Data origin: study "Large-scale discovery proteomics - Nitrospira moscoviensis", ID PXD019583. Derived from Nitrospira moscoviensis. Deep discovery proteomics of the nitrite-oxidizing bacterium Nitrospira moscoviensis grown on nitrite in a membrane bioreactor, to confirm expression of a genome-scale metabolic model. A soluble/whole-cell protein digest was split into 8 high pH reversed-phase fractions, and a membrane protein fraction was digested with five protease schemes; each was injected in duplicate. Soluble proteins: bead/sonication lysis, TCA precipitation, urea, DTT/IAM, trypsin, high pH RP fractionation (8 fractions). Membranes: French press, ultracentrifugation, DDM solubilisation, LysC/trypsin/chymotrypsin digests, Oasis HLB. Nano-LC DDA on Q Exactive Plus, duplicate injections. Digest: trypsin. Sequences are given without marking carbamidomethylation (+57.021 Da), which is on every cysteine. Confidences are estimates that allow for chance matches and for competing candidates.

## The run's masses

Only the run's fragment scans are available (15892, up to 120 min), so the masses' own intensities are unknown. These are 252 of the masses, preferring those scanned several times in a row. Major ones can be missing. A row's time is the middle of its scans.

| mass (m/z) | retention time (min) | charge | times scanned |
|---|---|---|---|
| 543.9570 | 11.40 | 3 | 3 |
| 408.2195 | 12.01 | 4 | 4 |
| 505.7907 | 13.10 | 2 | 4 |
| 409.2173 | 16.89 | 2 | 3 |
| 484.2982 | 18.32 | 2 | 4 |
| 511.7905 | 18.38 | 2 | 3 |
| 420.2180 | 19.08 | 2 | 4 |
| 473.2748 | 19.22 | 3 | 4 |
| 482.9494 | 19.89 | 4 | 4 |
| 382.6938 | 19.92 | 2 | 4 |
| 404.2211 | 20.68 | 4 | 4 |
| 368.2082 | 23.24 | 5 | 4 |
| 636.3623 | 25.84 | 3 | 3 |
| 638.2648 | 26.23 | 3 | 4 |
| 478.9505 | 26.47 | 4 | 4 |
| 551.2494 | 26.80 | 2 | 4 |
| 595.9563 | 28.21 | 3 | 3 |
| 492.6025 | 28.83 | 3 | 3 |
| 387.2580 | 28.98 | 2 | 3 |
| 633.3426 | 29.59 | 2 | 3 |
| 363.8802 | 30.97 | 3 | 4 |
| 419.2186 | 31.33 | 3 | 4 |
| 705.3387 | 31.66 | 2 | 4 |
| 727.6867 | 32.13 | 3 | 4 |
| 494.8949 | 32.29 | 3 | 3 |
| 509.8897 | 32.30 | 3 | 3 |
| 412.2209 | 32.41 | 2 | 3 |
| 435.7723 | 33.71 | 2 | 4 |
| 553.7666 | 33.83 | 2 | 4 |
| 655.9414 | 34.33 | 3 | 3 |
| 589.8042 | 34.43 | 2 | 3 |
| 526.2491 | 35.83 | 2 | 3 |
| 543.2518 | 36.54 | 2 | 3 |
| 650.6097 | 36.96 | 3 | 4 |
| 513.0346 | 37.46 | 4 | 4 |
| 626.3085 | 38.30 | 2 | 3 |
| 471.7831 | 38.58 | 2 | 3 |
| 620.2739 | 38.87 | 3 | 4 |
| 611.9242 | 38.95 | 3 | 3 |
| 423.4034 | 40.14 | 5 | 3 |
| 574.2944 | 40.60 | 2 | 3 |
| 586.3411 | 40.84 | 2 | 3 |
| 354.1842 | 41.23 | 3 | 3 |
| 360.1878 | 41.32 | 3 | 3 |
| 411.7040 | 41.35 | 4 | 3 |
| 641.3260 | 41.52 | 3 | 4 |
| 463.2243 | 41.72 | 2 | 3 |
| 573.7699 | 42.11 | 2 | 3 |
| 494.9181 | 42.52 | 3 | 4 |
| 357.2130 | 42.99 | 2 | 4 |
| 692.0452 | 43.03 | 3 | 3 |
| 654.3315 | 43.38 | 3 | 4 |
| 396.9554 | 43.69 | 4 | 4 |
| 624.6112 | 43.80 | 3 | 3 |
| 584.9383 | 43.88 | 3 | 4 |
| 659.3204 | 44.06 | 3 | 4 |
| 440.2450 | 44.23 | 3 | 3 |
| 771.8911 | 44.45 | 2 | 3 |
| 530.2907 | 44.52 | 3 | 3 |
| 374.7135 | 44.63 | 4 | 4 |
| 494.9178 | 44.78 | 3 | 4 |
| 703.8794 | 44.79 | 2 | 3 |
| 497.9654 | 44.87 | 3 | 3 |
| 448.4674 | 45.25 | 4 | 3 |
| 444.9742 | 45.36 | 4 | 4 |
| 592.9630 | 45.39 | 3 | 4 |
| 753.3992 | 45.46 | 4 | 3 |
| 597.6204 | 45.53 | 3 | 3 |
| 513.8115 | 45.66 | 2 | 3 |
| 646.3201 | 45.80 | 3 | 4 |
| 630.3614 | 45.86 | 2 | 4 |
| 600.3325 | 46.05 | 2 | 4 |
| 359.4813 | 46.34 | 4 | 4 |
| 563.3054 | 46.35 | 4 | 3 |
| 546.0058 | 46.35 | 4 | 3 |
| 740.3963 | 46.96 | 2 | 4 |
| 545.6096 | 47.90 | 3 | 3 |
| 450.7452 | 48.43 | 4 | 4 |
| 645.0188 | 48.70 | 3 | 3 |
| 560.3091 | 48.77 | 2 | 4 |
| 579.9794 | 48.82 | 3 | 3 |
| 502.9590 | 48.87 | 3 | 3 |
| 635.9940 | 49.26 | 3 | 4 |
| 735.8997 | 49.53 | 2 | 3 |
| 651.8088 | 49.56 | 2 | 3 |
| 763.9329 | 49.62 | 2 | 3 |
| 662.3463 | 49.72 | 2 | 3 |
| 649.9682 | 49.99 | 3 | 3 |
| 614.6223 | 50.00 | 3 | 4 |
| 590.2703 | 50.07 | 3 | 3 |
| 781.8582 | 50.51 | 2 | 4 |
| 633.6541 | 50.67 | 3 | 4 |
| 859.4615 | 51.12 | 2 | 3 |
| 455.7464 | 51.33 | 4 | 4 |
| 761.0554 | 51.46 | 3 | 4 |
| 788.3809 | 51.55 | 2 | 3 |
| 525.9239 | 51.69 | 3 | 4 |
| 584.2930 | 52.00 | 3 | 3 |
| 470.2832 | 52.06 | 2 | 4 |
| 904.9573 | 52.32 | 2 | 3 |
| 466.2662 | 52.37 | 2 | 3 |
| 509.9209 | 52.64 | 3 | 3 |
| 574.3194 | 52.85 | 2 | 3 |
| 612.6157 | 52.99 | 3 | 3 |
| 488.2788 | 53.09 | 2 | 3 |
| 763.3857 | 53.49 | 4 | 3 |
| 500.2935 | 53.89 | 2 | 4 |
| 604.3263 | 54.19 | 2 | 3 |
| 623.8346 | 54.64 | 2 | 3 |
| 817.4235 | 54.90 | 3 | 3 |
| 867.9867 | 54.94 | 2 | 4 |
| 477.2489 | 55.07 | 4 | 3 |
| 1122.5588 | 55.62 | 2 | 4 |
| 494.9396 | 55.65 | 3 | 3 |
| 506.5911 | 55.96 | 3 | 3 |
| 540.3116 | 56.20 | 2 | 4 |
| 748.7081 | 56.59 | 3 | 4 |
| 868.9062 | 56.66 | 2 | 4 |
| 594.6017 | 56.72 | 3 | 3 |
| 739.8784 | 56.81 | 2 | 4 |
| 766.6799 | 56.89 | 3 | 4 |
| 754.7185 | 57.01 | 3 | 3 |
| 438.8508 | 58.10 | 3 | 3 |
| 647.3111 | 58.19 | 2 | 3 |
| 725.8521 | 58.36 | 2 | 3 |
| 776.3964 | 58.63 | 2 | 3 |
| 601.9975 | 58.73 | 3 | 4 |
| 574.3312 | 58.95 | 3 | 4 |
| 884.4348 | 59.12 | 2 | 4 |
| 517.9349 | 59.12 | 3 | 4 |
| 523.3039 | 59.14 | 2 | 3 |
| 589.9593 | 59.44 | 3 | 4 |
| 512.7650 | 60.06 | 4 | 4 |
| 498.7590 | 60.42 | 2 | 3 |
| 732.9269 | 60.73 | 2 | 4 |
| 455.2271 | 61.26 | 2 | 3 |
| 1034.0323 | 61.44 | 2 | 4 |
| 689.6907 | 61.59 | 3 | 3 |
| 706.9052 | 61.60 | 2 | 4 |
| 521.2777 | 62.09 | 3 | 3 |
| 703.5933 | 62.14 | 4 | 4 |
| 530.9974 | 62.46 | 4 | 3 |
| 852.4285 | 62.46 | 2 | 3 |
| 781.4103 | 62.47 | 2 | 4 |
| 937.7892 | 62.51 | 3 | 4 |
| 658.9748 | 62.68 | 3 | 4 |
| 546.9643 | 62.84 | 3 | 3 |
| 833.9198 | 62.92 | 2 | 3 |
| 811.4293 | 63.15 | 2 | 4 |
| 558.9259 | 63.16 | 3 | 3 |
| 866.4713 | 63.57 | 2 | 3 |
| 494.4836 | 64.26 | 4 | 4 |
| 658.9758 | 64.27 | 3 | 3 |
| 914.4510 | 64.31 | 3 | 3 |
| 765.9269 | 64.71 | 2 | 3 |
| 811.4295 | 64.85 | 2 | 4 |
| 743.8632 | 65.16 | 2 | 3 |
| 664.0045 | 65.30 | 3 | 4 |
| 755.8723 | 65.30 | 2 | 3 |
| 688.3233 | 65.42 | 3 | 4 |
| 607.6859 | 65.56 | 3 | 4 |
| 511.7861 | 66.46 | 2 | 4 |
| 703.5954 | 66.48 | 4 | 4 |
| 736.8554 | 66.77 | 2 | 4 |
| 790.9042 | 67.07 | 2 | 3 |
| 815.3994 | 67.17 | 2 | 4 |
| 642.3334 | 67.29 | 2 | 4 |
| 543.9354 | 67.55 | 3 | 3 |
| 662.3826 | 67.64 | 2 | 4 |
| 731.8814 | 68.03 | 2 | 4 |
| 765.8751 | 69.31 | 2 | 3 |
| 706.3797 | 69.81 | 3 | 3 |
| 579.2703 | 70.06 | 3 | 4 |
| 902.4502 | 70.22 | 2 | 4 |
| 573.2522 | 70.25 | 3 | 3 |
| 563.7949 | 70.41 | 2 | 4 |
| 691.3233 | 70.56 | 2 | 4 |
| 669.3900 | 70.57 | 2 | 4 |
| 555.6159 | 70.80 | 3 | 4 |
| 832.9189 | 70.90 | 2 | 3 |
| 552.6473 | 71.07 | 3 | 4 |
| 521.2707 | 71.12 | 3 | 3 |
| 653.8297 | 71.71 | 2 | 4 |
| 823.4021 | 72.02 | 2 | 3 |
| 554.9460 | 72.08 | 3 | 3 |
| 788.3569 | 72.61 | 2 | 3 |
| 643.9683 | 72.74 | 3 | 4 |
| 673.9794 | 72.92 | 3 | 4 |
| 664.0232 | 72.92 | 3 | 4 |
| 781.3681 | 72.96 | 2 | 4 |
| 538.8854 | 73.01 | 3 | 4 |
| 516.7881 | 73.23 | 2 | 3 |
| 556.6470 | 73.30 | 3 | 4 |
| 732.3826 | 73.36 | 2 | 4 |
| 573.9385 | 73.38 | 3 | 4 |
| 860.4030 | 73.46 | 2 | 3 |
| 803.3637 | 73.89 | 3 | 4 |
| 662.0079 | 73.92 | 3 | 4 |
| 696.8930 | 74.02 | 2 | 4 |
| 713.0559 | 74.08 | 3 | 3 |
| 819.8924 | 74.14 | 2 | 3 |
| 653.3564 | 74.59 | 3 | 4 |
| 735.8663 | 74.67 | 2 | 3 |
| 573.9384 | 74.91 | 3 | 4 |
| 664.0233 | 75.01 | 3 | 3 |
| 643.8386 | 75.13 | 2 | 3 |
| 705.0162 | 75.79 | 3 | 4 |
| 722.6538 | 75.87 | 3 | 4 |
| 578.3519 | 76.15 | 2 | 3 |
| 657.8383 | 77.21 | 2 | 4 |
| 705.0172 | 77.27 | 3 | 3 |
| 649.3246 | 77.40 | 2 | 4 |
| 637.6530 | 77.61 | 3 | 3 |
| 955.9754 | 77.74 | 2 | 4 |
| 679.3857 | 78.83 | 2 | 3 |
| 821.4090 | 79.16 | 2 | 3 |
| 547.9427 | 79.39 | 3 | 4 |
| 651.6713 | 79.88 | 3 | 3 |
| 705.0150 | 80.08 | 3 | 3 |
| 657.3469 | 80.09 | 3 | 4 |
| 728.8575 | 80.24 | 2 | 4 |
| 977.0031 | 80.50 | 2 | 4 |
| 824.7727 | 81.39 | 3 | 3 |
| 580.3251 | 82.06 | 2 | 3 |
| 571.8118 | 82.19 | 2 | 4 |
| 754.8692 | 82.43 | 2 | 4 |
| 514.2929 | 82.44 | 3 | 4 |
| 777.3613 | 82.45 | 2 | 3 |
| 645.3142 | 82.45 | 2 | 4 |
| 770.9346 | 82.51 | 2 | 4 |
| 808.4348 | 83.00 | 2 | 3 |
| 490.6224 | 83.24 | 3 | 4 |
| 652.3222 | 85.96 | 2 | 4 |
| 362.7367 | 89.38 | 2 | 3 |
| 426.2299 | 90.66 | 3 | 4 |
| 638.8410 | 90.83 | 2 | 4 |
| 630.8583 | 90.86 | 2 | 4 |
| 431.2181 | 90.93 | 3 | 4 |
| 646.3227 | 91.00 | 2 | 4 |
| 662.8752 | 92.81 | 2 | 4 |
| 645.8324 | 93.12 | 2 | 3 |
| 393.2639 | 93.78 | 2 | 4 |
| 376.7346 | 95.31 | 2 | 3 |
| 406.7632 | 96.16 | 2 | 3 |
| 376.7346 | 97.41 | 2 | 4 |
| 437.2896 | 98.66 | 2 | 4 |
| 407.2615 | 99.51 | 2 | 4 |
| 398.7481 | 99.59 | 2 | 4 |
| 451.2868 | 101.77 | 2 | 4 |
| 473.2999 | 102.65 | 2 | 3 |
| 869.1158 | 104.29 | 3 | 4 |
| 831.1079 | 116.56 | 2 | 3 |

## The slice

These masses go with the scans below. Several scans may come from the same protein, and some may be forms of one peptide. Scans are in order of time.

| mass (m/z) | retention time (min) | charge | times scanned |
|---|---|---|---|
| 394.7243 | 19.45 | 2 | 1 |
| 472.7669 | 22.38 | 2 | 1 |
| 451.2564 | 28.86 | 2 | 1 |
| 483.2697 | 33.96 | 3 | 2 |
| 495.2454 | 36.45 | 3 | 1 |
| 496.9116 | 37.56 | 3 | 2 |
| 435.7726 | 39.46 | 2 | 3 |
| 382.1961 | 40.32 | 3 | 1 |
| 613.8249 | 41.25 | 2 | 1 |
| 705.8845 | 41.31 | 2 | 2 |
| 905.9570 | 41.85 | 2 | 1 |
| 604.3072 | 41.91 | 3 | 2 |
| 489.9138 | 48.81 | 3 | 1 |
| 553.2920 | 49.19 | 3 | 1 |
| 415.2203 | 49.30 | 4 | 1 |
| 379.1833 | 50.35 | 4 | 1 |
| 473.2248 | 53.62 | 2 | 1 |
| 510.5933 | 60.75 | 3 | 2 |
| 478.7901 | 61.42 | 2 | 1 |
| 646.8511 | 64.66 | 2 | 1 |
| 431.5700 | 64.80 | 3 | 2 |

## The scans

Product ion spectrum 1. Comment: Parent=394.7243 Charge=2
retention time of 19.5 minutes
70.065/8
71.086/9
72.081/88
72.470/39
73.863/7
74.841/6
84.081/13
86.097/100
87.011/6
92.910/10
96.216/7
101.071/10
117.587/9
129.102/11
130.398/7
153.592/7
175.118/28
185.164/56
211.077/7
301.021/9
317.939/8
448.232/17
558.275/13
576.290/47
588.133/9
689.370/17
Putative IDs: {"IVQAMAR": 0.90}
From: Putative NADH-quinone oxidoreductase, subunit L (NITMOv2_3007, A0A0K2GFQ2)
Annotated peaks:
- y1 +R, 175.12
- y4 +AMA, 448.23
- y5 +Q, 576.29
- a2, 185.16
- imm(V), 72.08
- imm(L/I), 86.10
- imm(Q), 101.07

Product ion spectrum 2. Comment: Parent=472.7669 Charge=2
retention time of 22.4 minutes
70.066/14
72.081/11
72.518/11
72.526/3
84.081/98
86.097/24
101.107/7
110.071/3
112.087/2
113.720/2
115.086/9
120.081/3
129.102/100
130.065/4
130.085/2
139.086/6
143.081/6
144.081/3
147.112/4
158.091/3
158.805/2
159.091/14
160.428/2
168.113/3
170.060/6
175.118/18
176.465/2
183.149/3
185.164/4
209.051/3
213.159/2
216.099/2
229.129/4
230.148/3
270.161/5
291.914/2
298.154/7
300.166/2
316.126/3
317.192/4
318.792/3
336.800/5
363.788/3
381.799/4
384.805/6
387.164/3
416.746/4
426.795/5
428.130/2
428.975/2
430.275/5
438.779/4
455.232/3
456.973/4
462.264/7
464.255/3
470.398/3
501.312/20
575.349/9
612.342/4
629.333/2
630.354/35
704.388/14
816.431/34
Putative IDs: {"KWEALAAR": 0.99}
From: Peptide chain release factor 1 (prfA, A0A0K2G8F6)
Annotated peaks:
- y1 +R, 175.12
- y3 +AA, 317.19
- y4 +L, 430.28
- y5 +A, 501.31
- y6 +E, 630.35
- y7 +W, 816.43
- y1-NH3, 158.09
- y2-NH3, 229.13
- y3-NH3, 300.17
- y6-H2O, 612.34
- b2-NH3, 298.15
- a1, 101.11
- precursor-NH3²⁺, 464.26
- int(WEA), 387.16
- imm(K-NH3), 84.08
- imm(L/I), 86.10
- imm(R-NH3), 112.09
- imm(W), 159.09

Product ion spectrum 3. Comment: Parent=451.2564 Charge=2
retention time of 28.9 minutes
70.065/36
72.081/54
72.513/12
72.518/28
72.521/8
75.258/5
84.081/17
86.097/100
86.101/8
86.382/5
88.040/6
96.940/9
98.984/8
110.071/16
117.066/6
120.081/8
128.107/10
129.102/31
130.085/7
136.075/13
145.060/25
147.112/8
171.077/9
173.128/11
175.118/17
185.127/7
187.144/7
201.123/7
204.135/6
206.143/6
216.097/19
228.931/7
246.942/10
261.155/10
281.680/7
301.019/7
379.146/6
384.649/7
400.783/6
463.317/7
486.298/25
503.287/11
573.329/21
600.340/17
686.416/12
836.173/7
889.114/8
Putative IDs: {"SGALSPLTR": 0.99}
From: PPM-type phosphatase domain-containing protein (NITMOv2_1451, A0A0K2GAA2)
Annotated peaks:
- y1 +R, 175.12
- y4 +PLT, 486.30
- y5 +S, 573.33
- y6 +L, 686.42
- b2 +SG, 145.06
- b3 +A, 216.10
- a2, 117.07
- imm(P), 70.07
- imm(L/I), 86.10

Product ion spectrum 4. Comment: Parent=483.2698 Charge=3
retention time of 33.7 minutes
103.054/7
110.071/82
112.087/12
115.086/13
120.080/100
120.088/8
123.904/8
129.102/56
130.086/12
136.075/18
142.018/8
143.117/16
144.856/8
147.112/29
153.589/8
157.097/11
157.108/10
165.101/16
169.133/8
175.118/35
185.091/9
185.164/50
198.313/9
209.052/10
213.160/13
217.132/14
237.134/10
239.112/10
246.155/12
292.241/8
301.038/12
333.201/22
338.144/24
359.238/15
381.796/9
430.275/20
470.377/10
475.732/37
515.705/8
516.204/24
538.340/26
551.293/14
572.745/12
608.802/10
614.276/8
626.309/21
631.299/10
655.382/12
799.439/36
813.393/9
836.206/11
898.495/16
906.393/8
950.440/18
Putative IDs: {"VLAEHVGSPQALAR": 0.99}
From: Putative Peptidase M22 (NITMOv2_1467, A0A0K2GAI9)
Annotated peaks:
- y1 +R, 175.12
- y2 +A, 246.16
- y3 +L, 359.24
- y4 +A, 430.28
- y6 +PQ, 655.38
- y8 +GS, 799.44
- b2 +VL, 213.16
- y1-H2O, 157.11
- a2, 185.16
- int(AEH), 338.14
- imm(H), 110.07
- imm(R-NH3), 112.09

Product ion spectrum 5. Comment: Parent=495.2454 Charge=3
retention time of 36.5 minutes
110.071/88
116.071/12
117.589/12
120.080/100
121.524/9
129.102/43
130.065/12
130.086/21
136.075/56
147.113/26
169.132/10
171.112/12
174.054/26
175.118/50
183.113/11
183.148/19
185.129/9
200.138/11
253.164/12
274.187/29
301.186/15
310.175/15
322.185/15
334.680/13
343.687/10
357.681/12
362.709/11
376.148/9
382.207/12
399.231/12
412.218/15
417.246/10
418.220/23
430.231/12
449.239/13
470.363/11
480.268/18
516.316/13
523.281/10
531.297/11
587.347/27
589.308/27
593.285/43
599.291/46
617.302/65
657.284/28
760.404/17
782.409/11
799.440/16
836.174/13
Putative IDs: {"LREMSPLYEM(ox)AK": 0.90}
From: Cysteine desulfurase IscS (iscS, A0A0K2GIC1)
Annotated peaks:
- y1 +K, 147.11
- y5, 657.28
- b3 +LRE, 399.23
- b5 +MS, 617.30
- b6²⁺ +P, 357.68
- y1-H2O, 129.10
- y1-NH3, 130.09
- y2-H2O, 200.14
- y3-CH4SO, 301.19
- y5-CH4SO, 593.29
- b2-NH3, 253.16
- b3-NH3, 382.21
- b5-H2O, 599.29
- a5, 589.31
- imm(Y), 136.08

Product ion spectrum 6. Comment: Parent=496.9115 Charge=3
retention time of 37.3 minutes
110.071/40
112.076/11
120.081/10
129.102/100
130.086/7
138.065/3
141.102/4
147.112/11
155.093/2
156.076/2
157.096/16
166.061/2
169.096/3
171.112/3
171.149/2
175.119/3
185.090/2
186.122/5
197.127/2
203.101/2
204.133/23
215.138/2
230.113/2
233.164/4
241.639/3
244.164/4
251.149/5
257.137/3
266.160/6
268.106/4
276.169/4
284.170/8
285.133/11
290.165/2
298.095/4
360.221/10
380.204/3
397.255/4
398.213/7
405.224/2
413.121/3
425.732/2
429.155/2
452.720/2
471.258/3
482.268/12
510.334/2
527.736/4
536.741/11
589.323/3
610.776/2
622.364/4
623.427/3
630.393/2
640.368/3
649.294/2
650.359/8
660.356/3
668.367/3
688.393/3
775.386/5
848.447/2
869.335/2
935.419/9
Putative IDs: {"GVLFHCDATQGVGK": 0.99}
From: Cysteine desulfurase IscS (iscS, A0A0K2GIC1)
Annotated peaks:
- y1 +K, 147.11
- y2 +G, 204.13
- y4 +GV, 360.22
- y6 +TQ, 589.32
- y7 +A, 660.36
- y8 +D, 775.39
- y9 +C, 935.42
- y10²⁺ +H, 536.74
- b2 +GV, 157.10
- y1-NH3, 130.09
- y2-H2O, 186.12
- y5-NH3, 471.26
- y10-H2O²⁺, 527.74
- a2, 129.10
- int(TQ), 230.11
- int(FH-CO), 257.14
- int(FH), 285.13
- int(HC), 298.10
- int(LFH), 398.21
- int(HCD), 413.12
- imm(H), 110.07
- imm(F), 120.08

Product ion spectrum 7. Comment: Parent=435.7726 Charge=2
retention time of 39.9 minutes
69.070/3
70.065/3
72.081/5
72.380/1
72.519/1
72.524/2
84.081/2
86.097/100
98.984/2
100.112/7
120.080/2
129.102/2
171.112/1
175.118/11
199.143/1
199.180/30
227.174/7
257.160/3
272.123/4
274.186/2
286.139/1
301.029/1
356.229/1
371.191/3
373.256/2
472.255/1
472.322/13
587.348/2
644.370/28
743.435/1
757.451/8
Putative IDs: {"ILGDVVVR": 0.99}
From: 2Fe-2S ferredoxin (fdx, A0A0K2GIL7)
Annotated peaks:
- y1 +R, 175.12
- y2 +V, 274.19
- y3 +V, 373.26
- y4 +V, 472.32
- y5 +D, 587.35
- y6 +G, 644.37
- y7 +L, 757.45
- b2 +IL, 227.17
- y2-NH3, 257.16
- y3-NH3, 356.23
- a2, 199.18
- int(LG), 171.11
- int(VV), 199.14
- int(GDV), 272.12
- int(LGD), 286.14
- int(GDVV), 371.19
- imm(V), 72.08
- imm(L/I), 86.10

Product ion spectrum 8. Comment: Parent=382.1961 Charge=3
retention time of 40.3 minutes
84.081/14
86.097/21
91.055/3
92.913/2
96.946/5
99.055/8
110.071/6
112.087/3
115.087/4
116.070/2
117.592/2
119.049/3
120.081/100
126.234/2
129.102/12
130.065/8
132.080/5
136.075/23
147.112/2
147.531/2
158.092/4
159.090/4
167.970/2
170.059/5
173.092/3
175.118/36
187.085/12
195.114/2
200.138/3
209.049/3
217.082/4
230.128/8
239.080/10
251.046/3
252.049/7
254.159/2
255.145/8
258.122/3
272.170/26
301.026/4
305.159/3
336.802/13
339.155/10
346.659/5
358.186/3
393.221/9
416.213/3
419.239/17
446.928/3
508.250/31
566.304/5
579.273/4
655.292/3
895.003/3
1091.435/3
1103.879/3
Putative IDs: {"AKTDYFFPR": 0.99}
From: Putative Quinol-cytochrome c reductase, cytochrome b subunit (NITMOv2_0735, A0A0K2G872)
Annotated peaks:
- y1 +R, 175.12
- y2 +P, 272.17
- y3 +F, 419.24
- y4 +F, 566.30
- b2 +AK, 200.14
- b4 +TD, 416.21
- b5 +Y, 579.27
- y1-NH3, 158.09
- y2-H2O, 254.16
- y2-NH3, 255.15
- int(TD), 217.08
- imm(K-NH3), 84.08
- imm(R-NH3), 112.09
- imm(F), 120.08
- imm(Y), 136.08

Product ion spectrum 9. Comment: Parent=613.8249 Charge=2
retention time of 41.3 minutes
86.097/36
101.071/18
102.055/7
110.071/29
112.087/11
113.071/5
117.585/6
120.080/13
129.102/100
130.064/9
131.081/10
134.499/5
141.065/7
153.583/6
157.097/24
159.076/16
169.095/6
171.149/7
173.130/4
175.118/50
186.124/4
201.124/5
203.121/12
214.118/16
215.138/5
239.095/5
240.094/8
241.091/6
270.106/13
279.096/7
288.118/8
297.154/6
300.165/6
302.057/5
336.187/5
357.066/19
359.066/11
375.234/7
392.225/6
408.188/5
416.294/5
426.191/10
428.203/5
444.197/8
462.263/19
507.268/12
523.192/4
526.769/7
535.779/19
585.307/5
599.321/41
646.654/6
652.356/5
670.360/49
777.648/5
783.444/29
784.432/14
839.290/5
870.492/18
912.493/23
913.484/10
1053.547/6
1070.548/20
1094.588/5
Putative IDs: {"GVGTELAHSSIR": 0.99}
From: Cysteine desulfurase IscS (iscS, A0A0K2GIC1)
Annotated peaks:
- y1 +R, 175.12
- y3 +SI, 375.23
- y4 +S, 462.26
- y5 +H, 599.32
- y6 +A, 670.36
- y7 +L, 783.44
- y7²⁺, 392.23
- y8 +E, 912.49
- y9²⁺ +T, 507.27
- y10 +G, 1070.55
- y10²⁺, 535.78
- y11²⁺ +V, 585.31
- b2 +GV, 157.10
- b3 +G, 214.12
- b11²⁺, 526.77
- y6-H2O, 652.36
- b4-H2O, 297.15
- b5-H2O, 426.19
- a2, 129.10
- a3, 186.12
- int(GT-CO), 131.08
- int(GT-H2O), 141.07
- int(GT), 159.08
- int(SI), 201.12
- int(GTE-H2O), 270.11
- int(GTE), 288.12
- imm(L/I), 86.10
- imm(E), 102.06
- imm(H), 110.07
- imm(R-NH3), 112.09

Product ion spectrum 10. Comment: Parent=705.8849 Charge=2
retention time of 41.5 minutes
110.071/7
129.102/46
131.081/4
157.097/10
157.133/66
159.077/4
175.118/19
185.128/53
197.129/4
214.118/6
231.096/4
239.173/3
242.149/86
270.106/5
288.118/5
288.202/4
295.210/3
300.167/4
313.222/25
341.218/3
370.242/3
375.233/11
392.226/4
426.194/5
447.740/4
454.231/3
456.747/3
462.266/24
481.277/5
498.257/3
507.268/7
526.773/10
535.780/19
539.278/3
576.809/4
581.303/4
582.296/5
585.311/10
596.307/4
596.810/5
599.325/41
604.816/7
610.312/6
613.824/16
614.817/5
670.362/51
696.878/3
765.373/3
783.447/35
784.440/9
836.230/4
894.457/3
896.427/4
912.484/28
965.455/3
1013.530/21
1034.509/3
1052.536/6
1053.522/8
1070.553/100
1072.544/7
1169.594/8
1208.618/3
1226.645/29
Compared with scan 9, this peptide measures about 184.12 Da heavier. Recurring here: scan 9's y6, y7, y7²⁺, y8, y9²⁺, y10, y10²⁺ and y11²⁺. Moved by the same mass: that scan's b2 to 341.22 (b4 here).
Putative IDs: {"ALGVGTELAHSSIR": 0.99}
From: Cysteine desulfurase IscS (iscS, A0A0K2GIC1)
Annotated peaks:
- y1 +R, 175.12
- y2 +I, 288.20
- y3 +S, 375.23
- y4 +S, 462.27
- y5 +H, 599.33
- y6 +A, 670.36
- y7 +L, 783.45
- y7²⁺, 392.23
- y8 +E, 912.48
- y8²⁺, 456.75
- y9 +T, 1013.53
- y9²⁺, 507.27
- y10 +G, 1070.55
- y10²⁺, 535.78
- y11²⁺ +V, 585.31
- y12 +G, 1226.65
- y12²⁺, 613.82
- b2 +AL, 185.13
- b3 +G, 242.15
- b4 +V, 341.22
- y5-NH3, 582.30
- y8-H2O²⁺, 447.74
- y10-H2O, 1052.54
- y10-NH3, 1053.52
- y10-H2O²⁺, 526.77
- y12-H2O²⁺, 604.82
- b6-H2O, 481.28
- b7-H2O, 610.31
- a2, 157.13
- a4, 313.22
- precursor-H2O²⁺, 696.88
- int(GV-CO), 129.10
- int(GT-CO), 131.08
- int(GV), 157.10
- int(GT), 159.08
- int(GVG), 214.12
- int(TE), 231.10
- int(GTE-H2O), 270.11
- int(GTE), 288.12
- imm(H), 110.07

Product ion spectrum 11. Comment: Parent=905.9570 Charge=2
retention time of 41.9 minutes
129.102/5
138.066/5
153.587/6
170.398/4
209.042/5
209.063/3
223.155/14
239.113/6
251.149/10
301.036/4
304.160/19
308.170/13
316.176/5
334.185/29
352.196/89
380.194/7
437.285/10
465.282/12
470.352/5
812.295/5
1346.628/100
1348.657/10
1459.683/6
Putative IDs: {"ITHIPTGVVVSCQDER": 0.60, "other": 0.40}
From: Peptide chain release factor 1 (prfA, A0A0K2G8F6), if the peptide is right
Annotated peaks:
- y2 +ER, 304.16
- y12, 1346.63
- b3 +ITH, 352.20
- b4 +I, 465.28
- b3-H2O, 334.19
- a4, 437.29
- int(HI-CO), 223.16
- int(TH), 239.11
- int(HI), 251.15

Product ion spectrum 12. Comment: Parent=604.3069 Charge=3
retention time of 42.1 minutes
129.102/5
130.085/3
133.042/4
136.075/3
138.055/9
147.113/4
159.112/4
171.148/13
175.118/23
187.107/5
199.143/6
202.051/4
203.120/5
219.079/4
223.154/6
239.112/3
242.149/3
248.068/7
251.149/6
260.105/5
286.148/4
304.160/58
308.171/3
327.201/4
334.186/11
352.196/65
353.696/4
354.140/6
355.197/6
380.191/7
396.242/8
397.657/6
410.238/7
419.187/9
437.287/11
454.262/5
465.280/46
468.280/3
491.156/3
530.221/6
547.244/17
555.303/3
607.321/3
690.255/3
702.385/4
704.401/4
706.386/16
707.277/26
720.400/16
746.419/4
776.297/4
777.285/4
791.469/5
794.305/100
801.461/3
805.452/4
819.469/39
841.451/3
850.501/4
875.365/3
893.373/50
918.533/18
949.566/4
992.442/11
Putative IDs: {"ITHIPTGVVVSCQDER": 0.99}
From: Peptide chain release factor 1 (prfA, A0A0K2G8F6)
Annotated peaks:
- y1 +R, 175.12
- y2 +E, 304.16
- y3 +D, 419.19
- y4 +Q, 547.24
- y5 +C, 707.28
- y5²⁺, 354.14
- y6 +S, 794.31
- y6²⁺, 397.66
- y7 +V, 893.37
- y8 +V, 992.44
- b3 +ITH, 352.20
- b4 +I, 465.28
- b7 +PTG, 720.40
- b8 +V, 819.47
- b8²⁺, 410.24
- b9 +V, 918.53
- y2-H2O, 286.15
- y4-NH3, 530.22
- y6-H2O, 776.30
- y6-NH3, 777.29
- y7-H2O, 875.37
- b3-H2O, 334.19
- b7-H2O, 702.39
- b8-H2O, 801.46
- a4, 437.29
- a8, 791.47
- int(VS-CO), 159.11
- int(VV-CO), 171.15
- int(VS), 187.11
- int(VV), 199.14
- int(HI-CO), 223.15
- int(TH), 239.11
- int(SC), 248.07
- int(HI), 251.15
- int(PTGV), 355.20
- int(PTGVV), 454.26
- int(SCQD), 491.16
- imm(C(cam)), 133.04

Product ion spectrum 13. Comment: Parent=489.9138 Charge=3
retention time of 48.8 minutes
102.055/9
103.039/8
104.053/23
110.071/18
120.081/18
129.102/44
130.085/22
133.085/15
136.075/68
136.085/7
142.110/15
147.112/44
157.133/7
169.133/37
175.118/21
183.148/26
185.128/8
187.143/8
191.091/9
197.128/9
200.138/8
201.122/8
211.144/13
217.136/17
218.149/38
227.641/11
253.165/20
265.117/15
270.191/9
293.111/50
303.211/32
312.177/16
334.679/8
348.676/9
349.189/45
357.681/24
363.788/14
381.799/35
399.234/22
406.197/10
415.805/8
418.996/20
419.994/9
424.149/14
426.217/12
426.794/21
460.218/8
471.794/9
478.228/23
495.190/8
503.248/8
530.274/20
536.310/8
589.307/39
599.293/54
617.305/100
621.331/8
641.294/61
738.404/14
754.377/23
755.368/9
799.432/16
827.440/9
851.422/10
Compared with scan 5, the neutral mass is about 15.99 Da lighter. Shared peaks include scan 5's b3, b5, b6²⁺ and y1. Shifted by that mass: that scan's y5 to 641.29.
Putative IDs: {"LREMSPLYEMAK": 0.99}
From: Cysteine desulfurase IscS (iscS, A0A0K2GIC1)
Annotated peaks:
- y1 +K, 147.11
- y2 +A, 218.15
- y3 +M, 349.19
- y4 +E, 478.23
- y5 +Y, 641.29
- y6 +L, 754.38
- y7 +P, 851.42
- y7²⁺, 426.22
- b2 +LR, 270.19
- b3 +E, 399.23
- b4 +M, 530.27
- b5 +S, 617.31
- b6²⁺ +P, 357.68
- b7 +L, 827.44
- y1-H2O, 129.10
- y1-NH3, 130.09
- y2-H2O, 200.14
- y2-NH3, 201.12
- y4-H2O, 460.22
- b2-NH3, 253.17
- b5-H2O, 599.29
- b6-H2O²⁺, 348.68
- a5, 589.31
- int(PL-CO), 183.15
- int(PL), 211.14
- int(YE-CO), 265.12
- int(YE), 293.11
- int(LYE), 406.20
- int(YEM), 424.15
- int(YEMA), 495.19
- int(PLYE), 503.25
- imm(E), 102.06
- imm(M), 104.05
- imm(Y), 136.08

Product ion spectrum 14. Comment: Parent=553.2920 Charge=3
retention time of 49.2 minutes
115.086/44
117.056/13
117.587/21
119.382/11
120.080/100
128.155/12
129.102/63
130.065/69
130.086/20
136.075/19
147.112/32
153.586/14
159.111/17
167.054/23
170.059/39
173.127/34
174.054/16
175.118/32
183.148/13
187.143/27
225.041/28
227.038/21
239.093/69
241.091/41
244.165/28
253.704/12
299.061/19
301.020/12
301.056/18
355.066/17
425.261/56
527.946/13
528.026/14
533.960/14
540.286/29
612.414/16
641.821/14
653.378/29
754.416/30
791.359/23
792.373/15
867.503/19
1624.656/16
Putative IDs: {"KSNQDAFLTLDHLR": 0.90}
From: PPM-type phosphatase domain-containing protein (NITMOv2_1451, A0A0K2GAA2)
Annotated peaks:
- y1 +R, 175.12
- y3 +HL, 425.26
- y4 +D, 540.29
- y5 +L, 653.38
- y6 +T, 754.42
- y7 +L, 867.50
- b7, 791.36
- imm(F), 120.08

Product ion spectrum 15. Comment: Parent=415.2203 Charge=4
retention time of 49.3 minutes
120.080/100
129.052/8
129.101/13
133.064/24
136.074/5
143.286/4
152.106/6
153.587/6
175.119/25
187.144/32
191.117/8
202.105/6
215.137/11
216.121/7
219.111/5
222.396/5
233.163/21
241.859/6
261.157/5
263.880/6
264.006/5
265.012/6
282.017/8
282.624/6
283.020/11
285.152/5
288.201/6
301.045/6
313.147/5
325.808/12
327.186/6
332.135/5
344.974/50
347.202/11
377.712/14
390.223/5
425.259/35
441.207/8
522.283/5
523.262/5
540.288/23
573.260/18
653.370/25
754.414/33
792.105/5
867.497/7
Same neutral mass as scan 14, in a different charge state and at about the same time. Shared peaks include scan 14's y1, y3, y4, y5, y6 and y7.
Putative IDs: {"KSNQDAFLTLDHLR": 0.99}
From: PPM-type phosphatase domain-containing protein (NITMOv2_1451, A0A0K2GAA2)
Annotated peaks:
- y1 +R, 175.12
- y2 +L, 288.20
- y3 +H, 425.26
- y4 +D, 540.29
- y5 +L, 653.37
- y5²⁺, 327.19
- y6 +T, 754.41
- y6²⁺, 377.71
- y7 +L, 867.50
- b5, 573.26
- y4-H2O, 522.28
- y4-NH3, 523.26
- b3-NH3, 313.15
- b4-NH3, 441.21
- int(LT-CO), 187.14
- int(AF-CO), 191.12
- int(LT), 215.14
- int(AF), 219.11
- int(FL-CO), 233.16
- int(FL), 261.16
- imm(F), 120.08

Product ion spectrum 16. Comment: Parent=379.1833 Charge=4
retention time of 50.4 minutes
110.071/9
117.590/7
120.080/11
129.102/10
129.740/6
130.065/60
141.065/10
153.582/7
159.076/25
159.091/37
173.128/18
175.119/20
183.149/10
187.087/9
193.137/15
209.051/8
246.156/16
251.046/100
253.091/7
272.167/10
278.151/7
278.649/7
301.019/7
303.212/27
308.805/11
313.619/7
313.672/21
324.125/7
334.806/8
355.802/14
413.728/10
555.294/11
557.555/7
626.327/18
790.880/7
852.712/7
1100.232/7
Putative IDs: {"DAEWWSLAHDKR": 0.90}
From: Chlorite dismutase (cld1, A0A0K2GA28)
Annotated peaks:
- y1 +R, 175.12
- y2 +K, 303.21
- y4 +HD, 555.29
- y4²⁺, 278.15
- y5 +A, 626.33
- y5²⁺, 313.67
- y7²⁺ +SL, 413.73
- a2, 159.08
- imm(H), 110.07
- imm(W), 159.09

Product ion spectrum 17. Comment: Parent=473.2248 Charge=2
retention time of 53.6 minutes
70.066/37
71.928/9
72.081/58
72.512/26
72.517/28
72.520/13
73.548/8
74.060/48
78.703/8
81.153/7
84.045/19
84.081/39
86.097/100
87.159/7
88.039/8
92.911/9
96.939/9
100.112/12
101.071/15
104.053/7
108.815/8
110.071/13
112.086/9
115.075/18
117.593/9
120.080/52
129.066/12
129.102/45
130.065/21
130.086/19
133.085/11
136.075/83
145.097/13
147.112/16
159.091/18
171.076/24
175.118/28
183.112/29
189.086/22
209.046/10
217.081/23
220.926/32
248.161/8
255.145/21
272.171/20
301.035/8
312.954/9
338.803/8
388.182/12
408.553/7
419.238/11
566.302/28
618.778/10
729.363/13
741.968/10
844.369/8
Relative to scan 8, the neutral mass is about 199.13 Da lighter. Recurring here: that scan's y1, y2, y3 and y4. Moved by the same mass: scan 8's b4 to 217.08 (b2 here).
Putative IDs: {"TDYFFPR": 0.99}
From: Putative Quinol-cytochrome c reductase, cytochrome b subunit (NITMOv2_0735, A0A0K2G872)
Annotated peaks:
- y1 +R, 175.12
- y2 +P, 272.17
- y3 +F, 419.24
- y4 +F, 566.30
- y5 +Y, 729.36
- b2 +TD, 217.08
- y2-NH3, 255.15
- a1, 74.06
- a2, 189.09
- imm(P), 70.07
- imm(D), 88.04
- imm(R-NH3), 112.09
- imm(F), 120.08
- imm(Y), 136.08

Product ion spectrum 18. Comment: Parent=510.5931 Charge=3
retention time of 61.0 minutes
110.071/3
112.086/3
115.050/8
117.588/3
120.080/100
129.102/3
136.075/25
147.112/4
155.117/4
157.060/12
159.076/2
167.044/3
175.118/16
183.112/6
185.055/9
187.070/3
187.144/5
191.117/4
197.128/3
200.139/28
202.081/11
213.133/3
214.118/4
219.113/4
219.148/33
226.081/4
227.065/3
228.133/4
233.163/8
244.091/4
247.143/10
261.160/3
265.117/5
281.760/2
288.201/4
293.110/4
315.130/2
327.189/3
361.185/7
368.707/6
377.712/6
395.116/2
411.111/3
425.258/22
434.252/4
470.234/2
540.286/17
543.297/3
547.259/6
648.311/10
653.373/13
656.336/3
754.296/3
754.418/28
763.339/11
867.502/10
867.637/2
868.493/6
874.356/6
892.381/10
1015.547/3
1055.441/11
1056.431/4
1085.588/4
Compared with scan 15, the neutral mass is about 128.09 Da lighter. Recurring here: scan 15's y2, y3, y4, y5, y5²⁺, y6, y6²⁺ and y7.
Putative IDs: {"SNQDAFLTLDHLR": 0.99}
From: PPM-type phosphatase domain-containing protein (NITMOv2_1451, A0A0K2GAA2)
Annotated peaks:
- y1 +R, 175.12
- y2 +L, 288.20
- y3 +H, 425.26
- y3²⁺, 213.13
- y4 +D, 540.29
- y5 +L, 653.37
- y5²⁺, 327.19
- y6 +T, 754.42
- y6²⁺, 377.71
- y7 +L, 867.50
- y7²⁺, 434.25
- b2 +SN, 202.08
- y6-H2O²⁺, 368.71
- y11-NH3²⁺, 656.34
- b2-NH3, 185.06
- int(DA-CO), 159.08
- int(DA), 187.07
- int(AF-CO), 191.12
- int(AF), 219.11
- int(FL-CO), 233.16
- int(QD), 244.09
- int(FL), 261.16
- int(QDA), 315.13
- imm(H), 110.07
- imm(R-NH3), 112.09
- imm(F), 120.08

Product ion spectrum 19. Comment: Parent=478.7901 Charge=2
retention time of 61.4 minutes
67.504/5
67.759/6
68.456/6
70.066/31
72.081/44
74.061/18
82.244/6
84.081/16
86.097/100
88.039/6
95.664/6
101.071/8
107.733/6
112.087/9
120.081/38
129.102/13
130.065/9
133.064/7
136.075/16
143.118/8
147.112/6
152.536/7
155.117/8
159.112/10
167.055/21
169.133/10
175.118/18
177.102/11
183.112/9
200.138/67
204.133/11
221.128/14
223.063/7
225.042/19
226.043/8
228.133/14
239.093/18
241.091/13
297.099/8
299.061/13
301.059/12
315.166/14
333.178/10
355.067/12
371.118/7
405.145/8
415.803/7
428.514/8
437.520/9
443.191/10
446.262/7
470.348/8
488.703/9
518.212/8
Putative IDs: {"NIVALIEGK": 0.99}
From: Peptide chain release factor 1 (prfA, A0A0K2G8F6)
Annotated peaks:
- y1 +K, 147.11
- y2 +G, 204.13
- y3 +E, 333.18
- y4 +I, 446.26
- b2 +NI, 228.13
- y1-H2O, 129.10
- y3-H2O, 315.17
- a2, 200.14
- imm(V), 72.08
- imm(K-NH3), 84.08
- imm(L/I), 86.10

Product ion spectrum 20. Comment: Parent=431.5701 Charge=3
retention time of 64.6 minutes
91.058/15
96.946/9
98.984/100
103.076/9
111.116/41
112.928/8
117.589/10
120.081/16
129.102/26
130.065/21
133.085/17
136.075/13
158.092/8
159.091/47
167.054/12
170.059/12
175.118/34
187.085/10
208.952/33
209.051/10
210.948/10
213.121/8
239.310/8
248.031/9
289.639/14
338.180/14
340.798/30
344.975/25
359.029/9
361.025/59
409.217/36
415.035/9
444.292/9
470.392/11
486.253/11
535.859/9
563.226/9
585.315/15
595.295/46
Putative IDs: {"KIEDVLWAYR": 0.99}
From: Galactose-1-phosphate uridylyltransferase (galT, A0A0K2GGP8)
Annotated peaks:
- y1 +R, 175.12
- y2 +Y, 338.18
- y3 +A, 409.22
- y4 +W, 595.30
- b4, 486.25
- b5 +V, 585.32
- y1-NH3, 158.09
- y4-NH3²⁺, 289.64
- imm(Y), 136.08
- imm(W), 159.09

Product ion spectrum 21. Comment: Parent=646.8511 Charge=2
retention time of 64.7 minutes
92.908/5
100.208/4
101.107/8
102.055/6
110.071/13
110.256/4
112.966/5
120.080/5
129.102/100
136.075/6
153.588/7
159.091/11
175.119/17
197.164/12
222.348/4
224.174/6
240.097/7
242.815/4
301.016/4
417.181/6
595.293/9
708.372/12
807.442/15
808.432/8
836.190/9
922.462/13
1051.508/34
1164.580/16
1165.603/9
Putative IDs: {"KIEDVLWAYR": 0.99}
From: Galactose-1-phosphate uridylyltransferase (galT, A0A0K2GGP8)
Annotated peaks:
- y1 +R, 175.12
- y4 +WAY, 595.29
- y5 +L, 708.37
- y6 +V, 807.44
- y7 +D, 922.46
- y8 +E, 1051.51
- y9 +I, 1164.58
- b2-H2O, 224.17
- a1, 101.11
- imm(E), 102.06
- imm(Y), 136.08
- imm(W), 159.09

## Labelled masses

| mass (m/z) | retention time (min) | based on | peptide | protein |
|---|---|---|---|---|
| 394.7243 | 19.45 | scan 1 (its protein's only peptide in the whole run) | IVQAMAR | Putative NADH-quinone oxidoreductase, subunit L (A0A0K2GFQ2) (rests on one peptide) |
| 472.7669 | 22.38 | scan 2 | KWEALAAR | prfA |
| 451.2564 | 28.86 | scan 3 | SGALSPLTR | PPM-type phosphatase domain-containing protein (A0A0K2GAA2) |
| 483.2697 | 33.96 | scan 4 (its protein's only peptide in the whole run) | VLAEHVGSPQALAR | Putative Peptidase M22 (A0A0K2GAI9) (rests on one peptide) |
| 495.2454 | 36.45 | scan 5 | LREMSPLYEM(ox)AK | iscS |
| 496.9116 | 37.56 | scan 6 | GVLFHCDATQGVGK | iscS |
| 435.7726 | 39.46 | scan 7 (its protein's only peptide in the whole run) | ILGDVVVR | fdx (rests on one peptide) |
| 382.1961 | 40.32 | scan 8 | AKTDYFFPR | Putative Quinol-cytochrome c reductase, cytochrome b subunit (A0A0K2G872) |
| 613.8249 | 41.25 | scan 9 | GVGTELAHSSIR | iscS |
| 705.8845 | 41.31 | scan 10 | ALGVGTELAHSSIR | iscS |
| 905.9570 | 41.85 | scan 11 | ITHIPTGVVVSCQDER (uncertain) | prfA, if the peptide is right |
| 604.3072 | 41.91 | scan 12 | ITHIPTGVVVSCQDER | prfA |
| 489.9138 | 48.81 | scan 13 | LREMSPLYEMAK | iscS |
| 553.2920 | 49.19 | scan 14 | KSNQDAFLTLDHLR | PPM-type phosphatase domain-containing protein (A0A0K2GAA2) |
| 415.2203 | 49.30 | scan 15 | KSNQDAFLTLDHLR | PPM-type phosphatase domain-containing protein (A0A0K2GAA2) |
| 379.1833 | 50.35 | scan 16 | DAEWWSLAHDKR | cld1 |
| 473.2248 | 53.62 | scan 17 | TDYFFPR | Putative Quinol-cytochrome c reductase, cytochrome b subunit (A0A0K2G872) |
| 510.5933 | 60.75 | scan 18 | SNQDAFLTLDHLR | PPM-type phosphatase domain-containing protein (A0A0K2GAA2) |
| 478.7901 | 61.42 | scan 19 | NIVALIEGK | prfA |
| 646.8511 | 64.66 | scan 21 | KIEDVLWAYR | galT |
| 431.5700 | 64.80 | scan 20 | KIEDVLWAYR | galT |

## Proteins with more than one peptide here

- Scans 2, 12 and 19: 3 peptides of Peptide chain release factor 1 (prfA, A0A0K2G8F6). These scans cover residues 8-15, 165-173 and 249-264 of its 359 residues. Scan 11 may belong here too.
- Scans 3, 14, 15 and 18: 3 peptides of PPM-type phosphatase domain-containing protein (NITMOv2_1451, A0A0K2GAA2). These scans cover residues 17-30 and 133-141 of its 249 residues.
- Scans 5, 6, 9, 10 and 13: 4 peptides of Cysteine desulfurase IscS (iscS, A0A0K2GIC1). These scans cover residues 173-186, 342-355 and 381-392 of its 405 residues.
- Scans 8 and 17: 2 peptides of Putative Quinol-cytochrome c reductase, cytochrome b subunit (NITMOv2_0735, A0A0K2G872). These scans cover residues 240-248 of its 373 residues.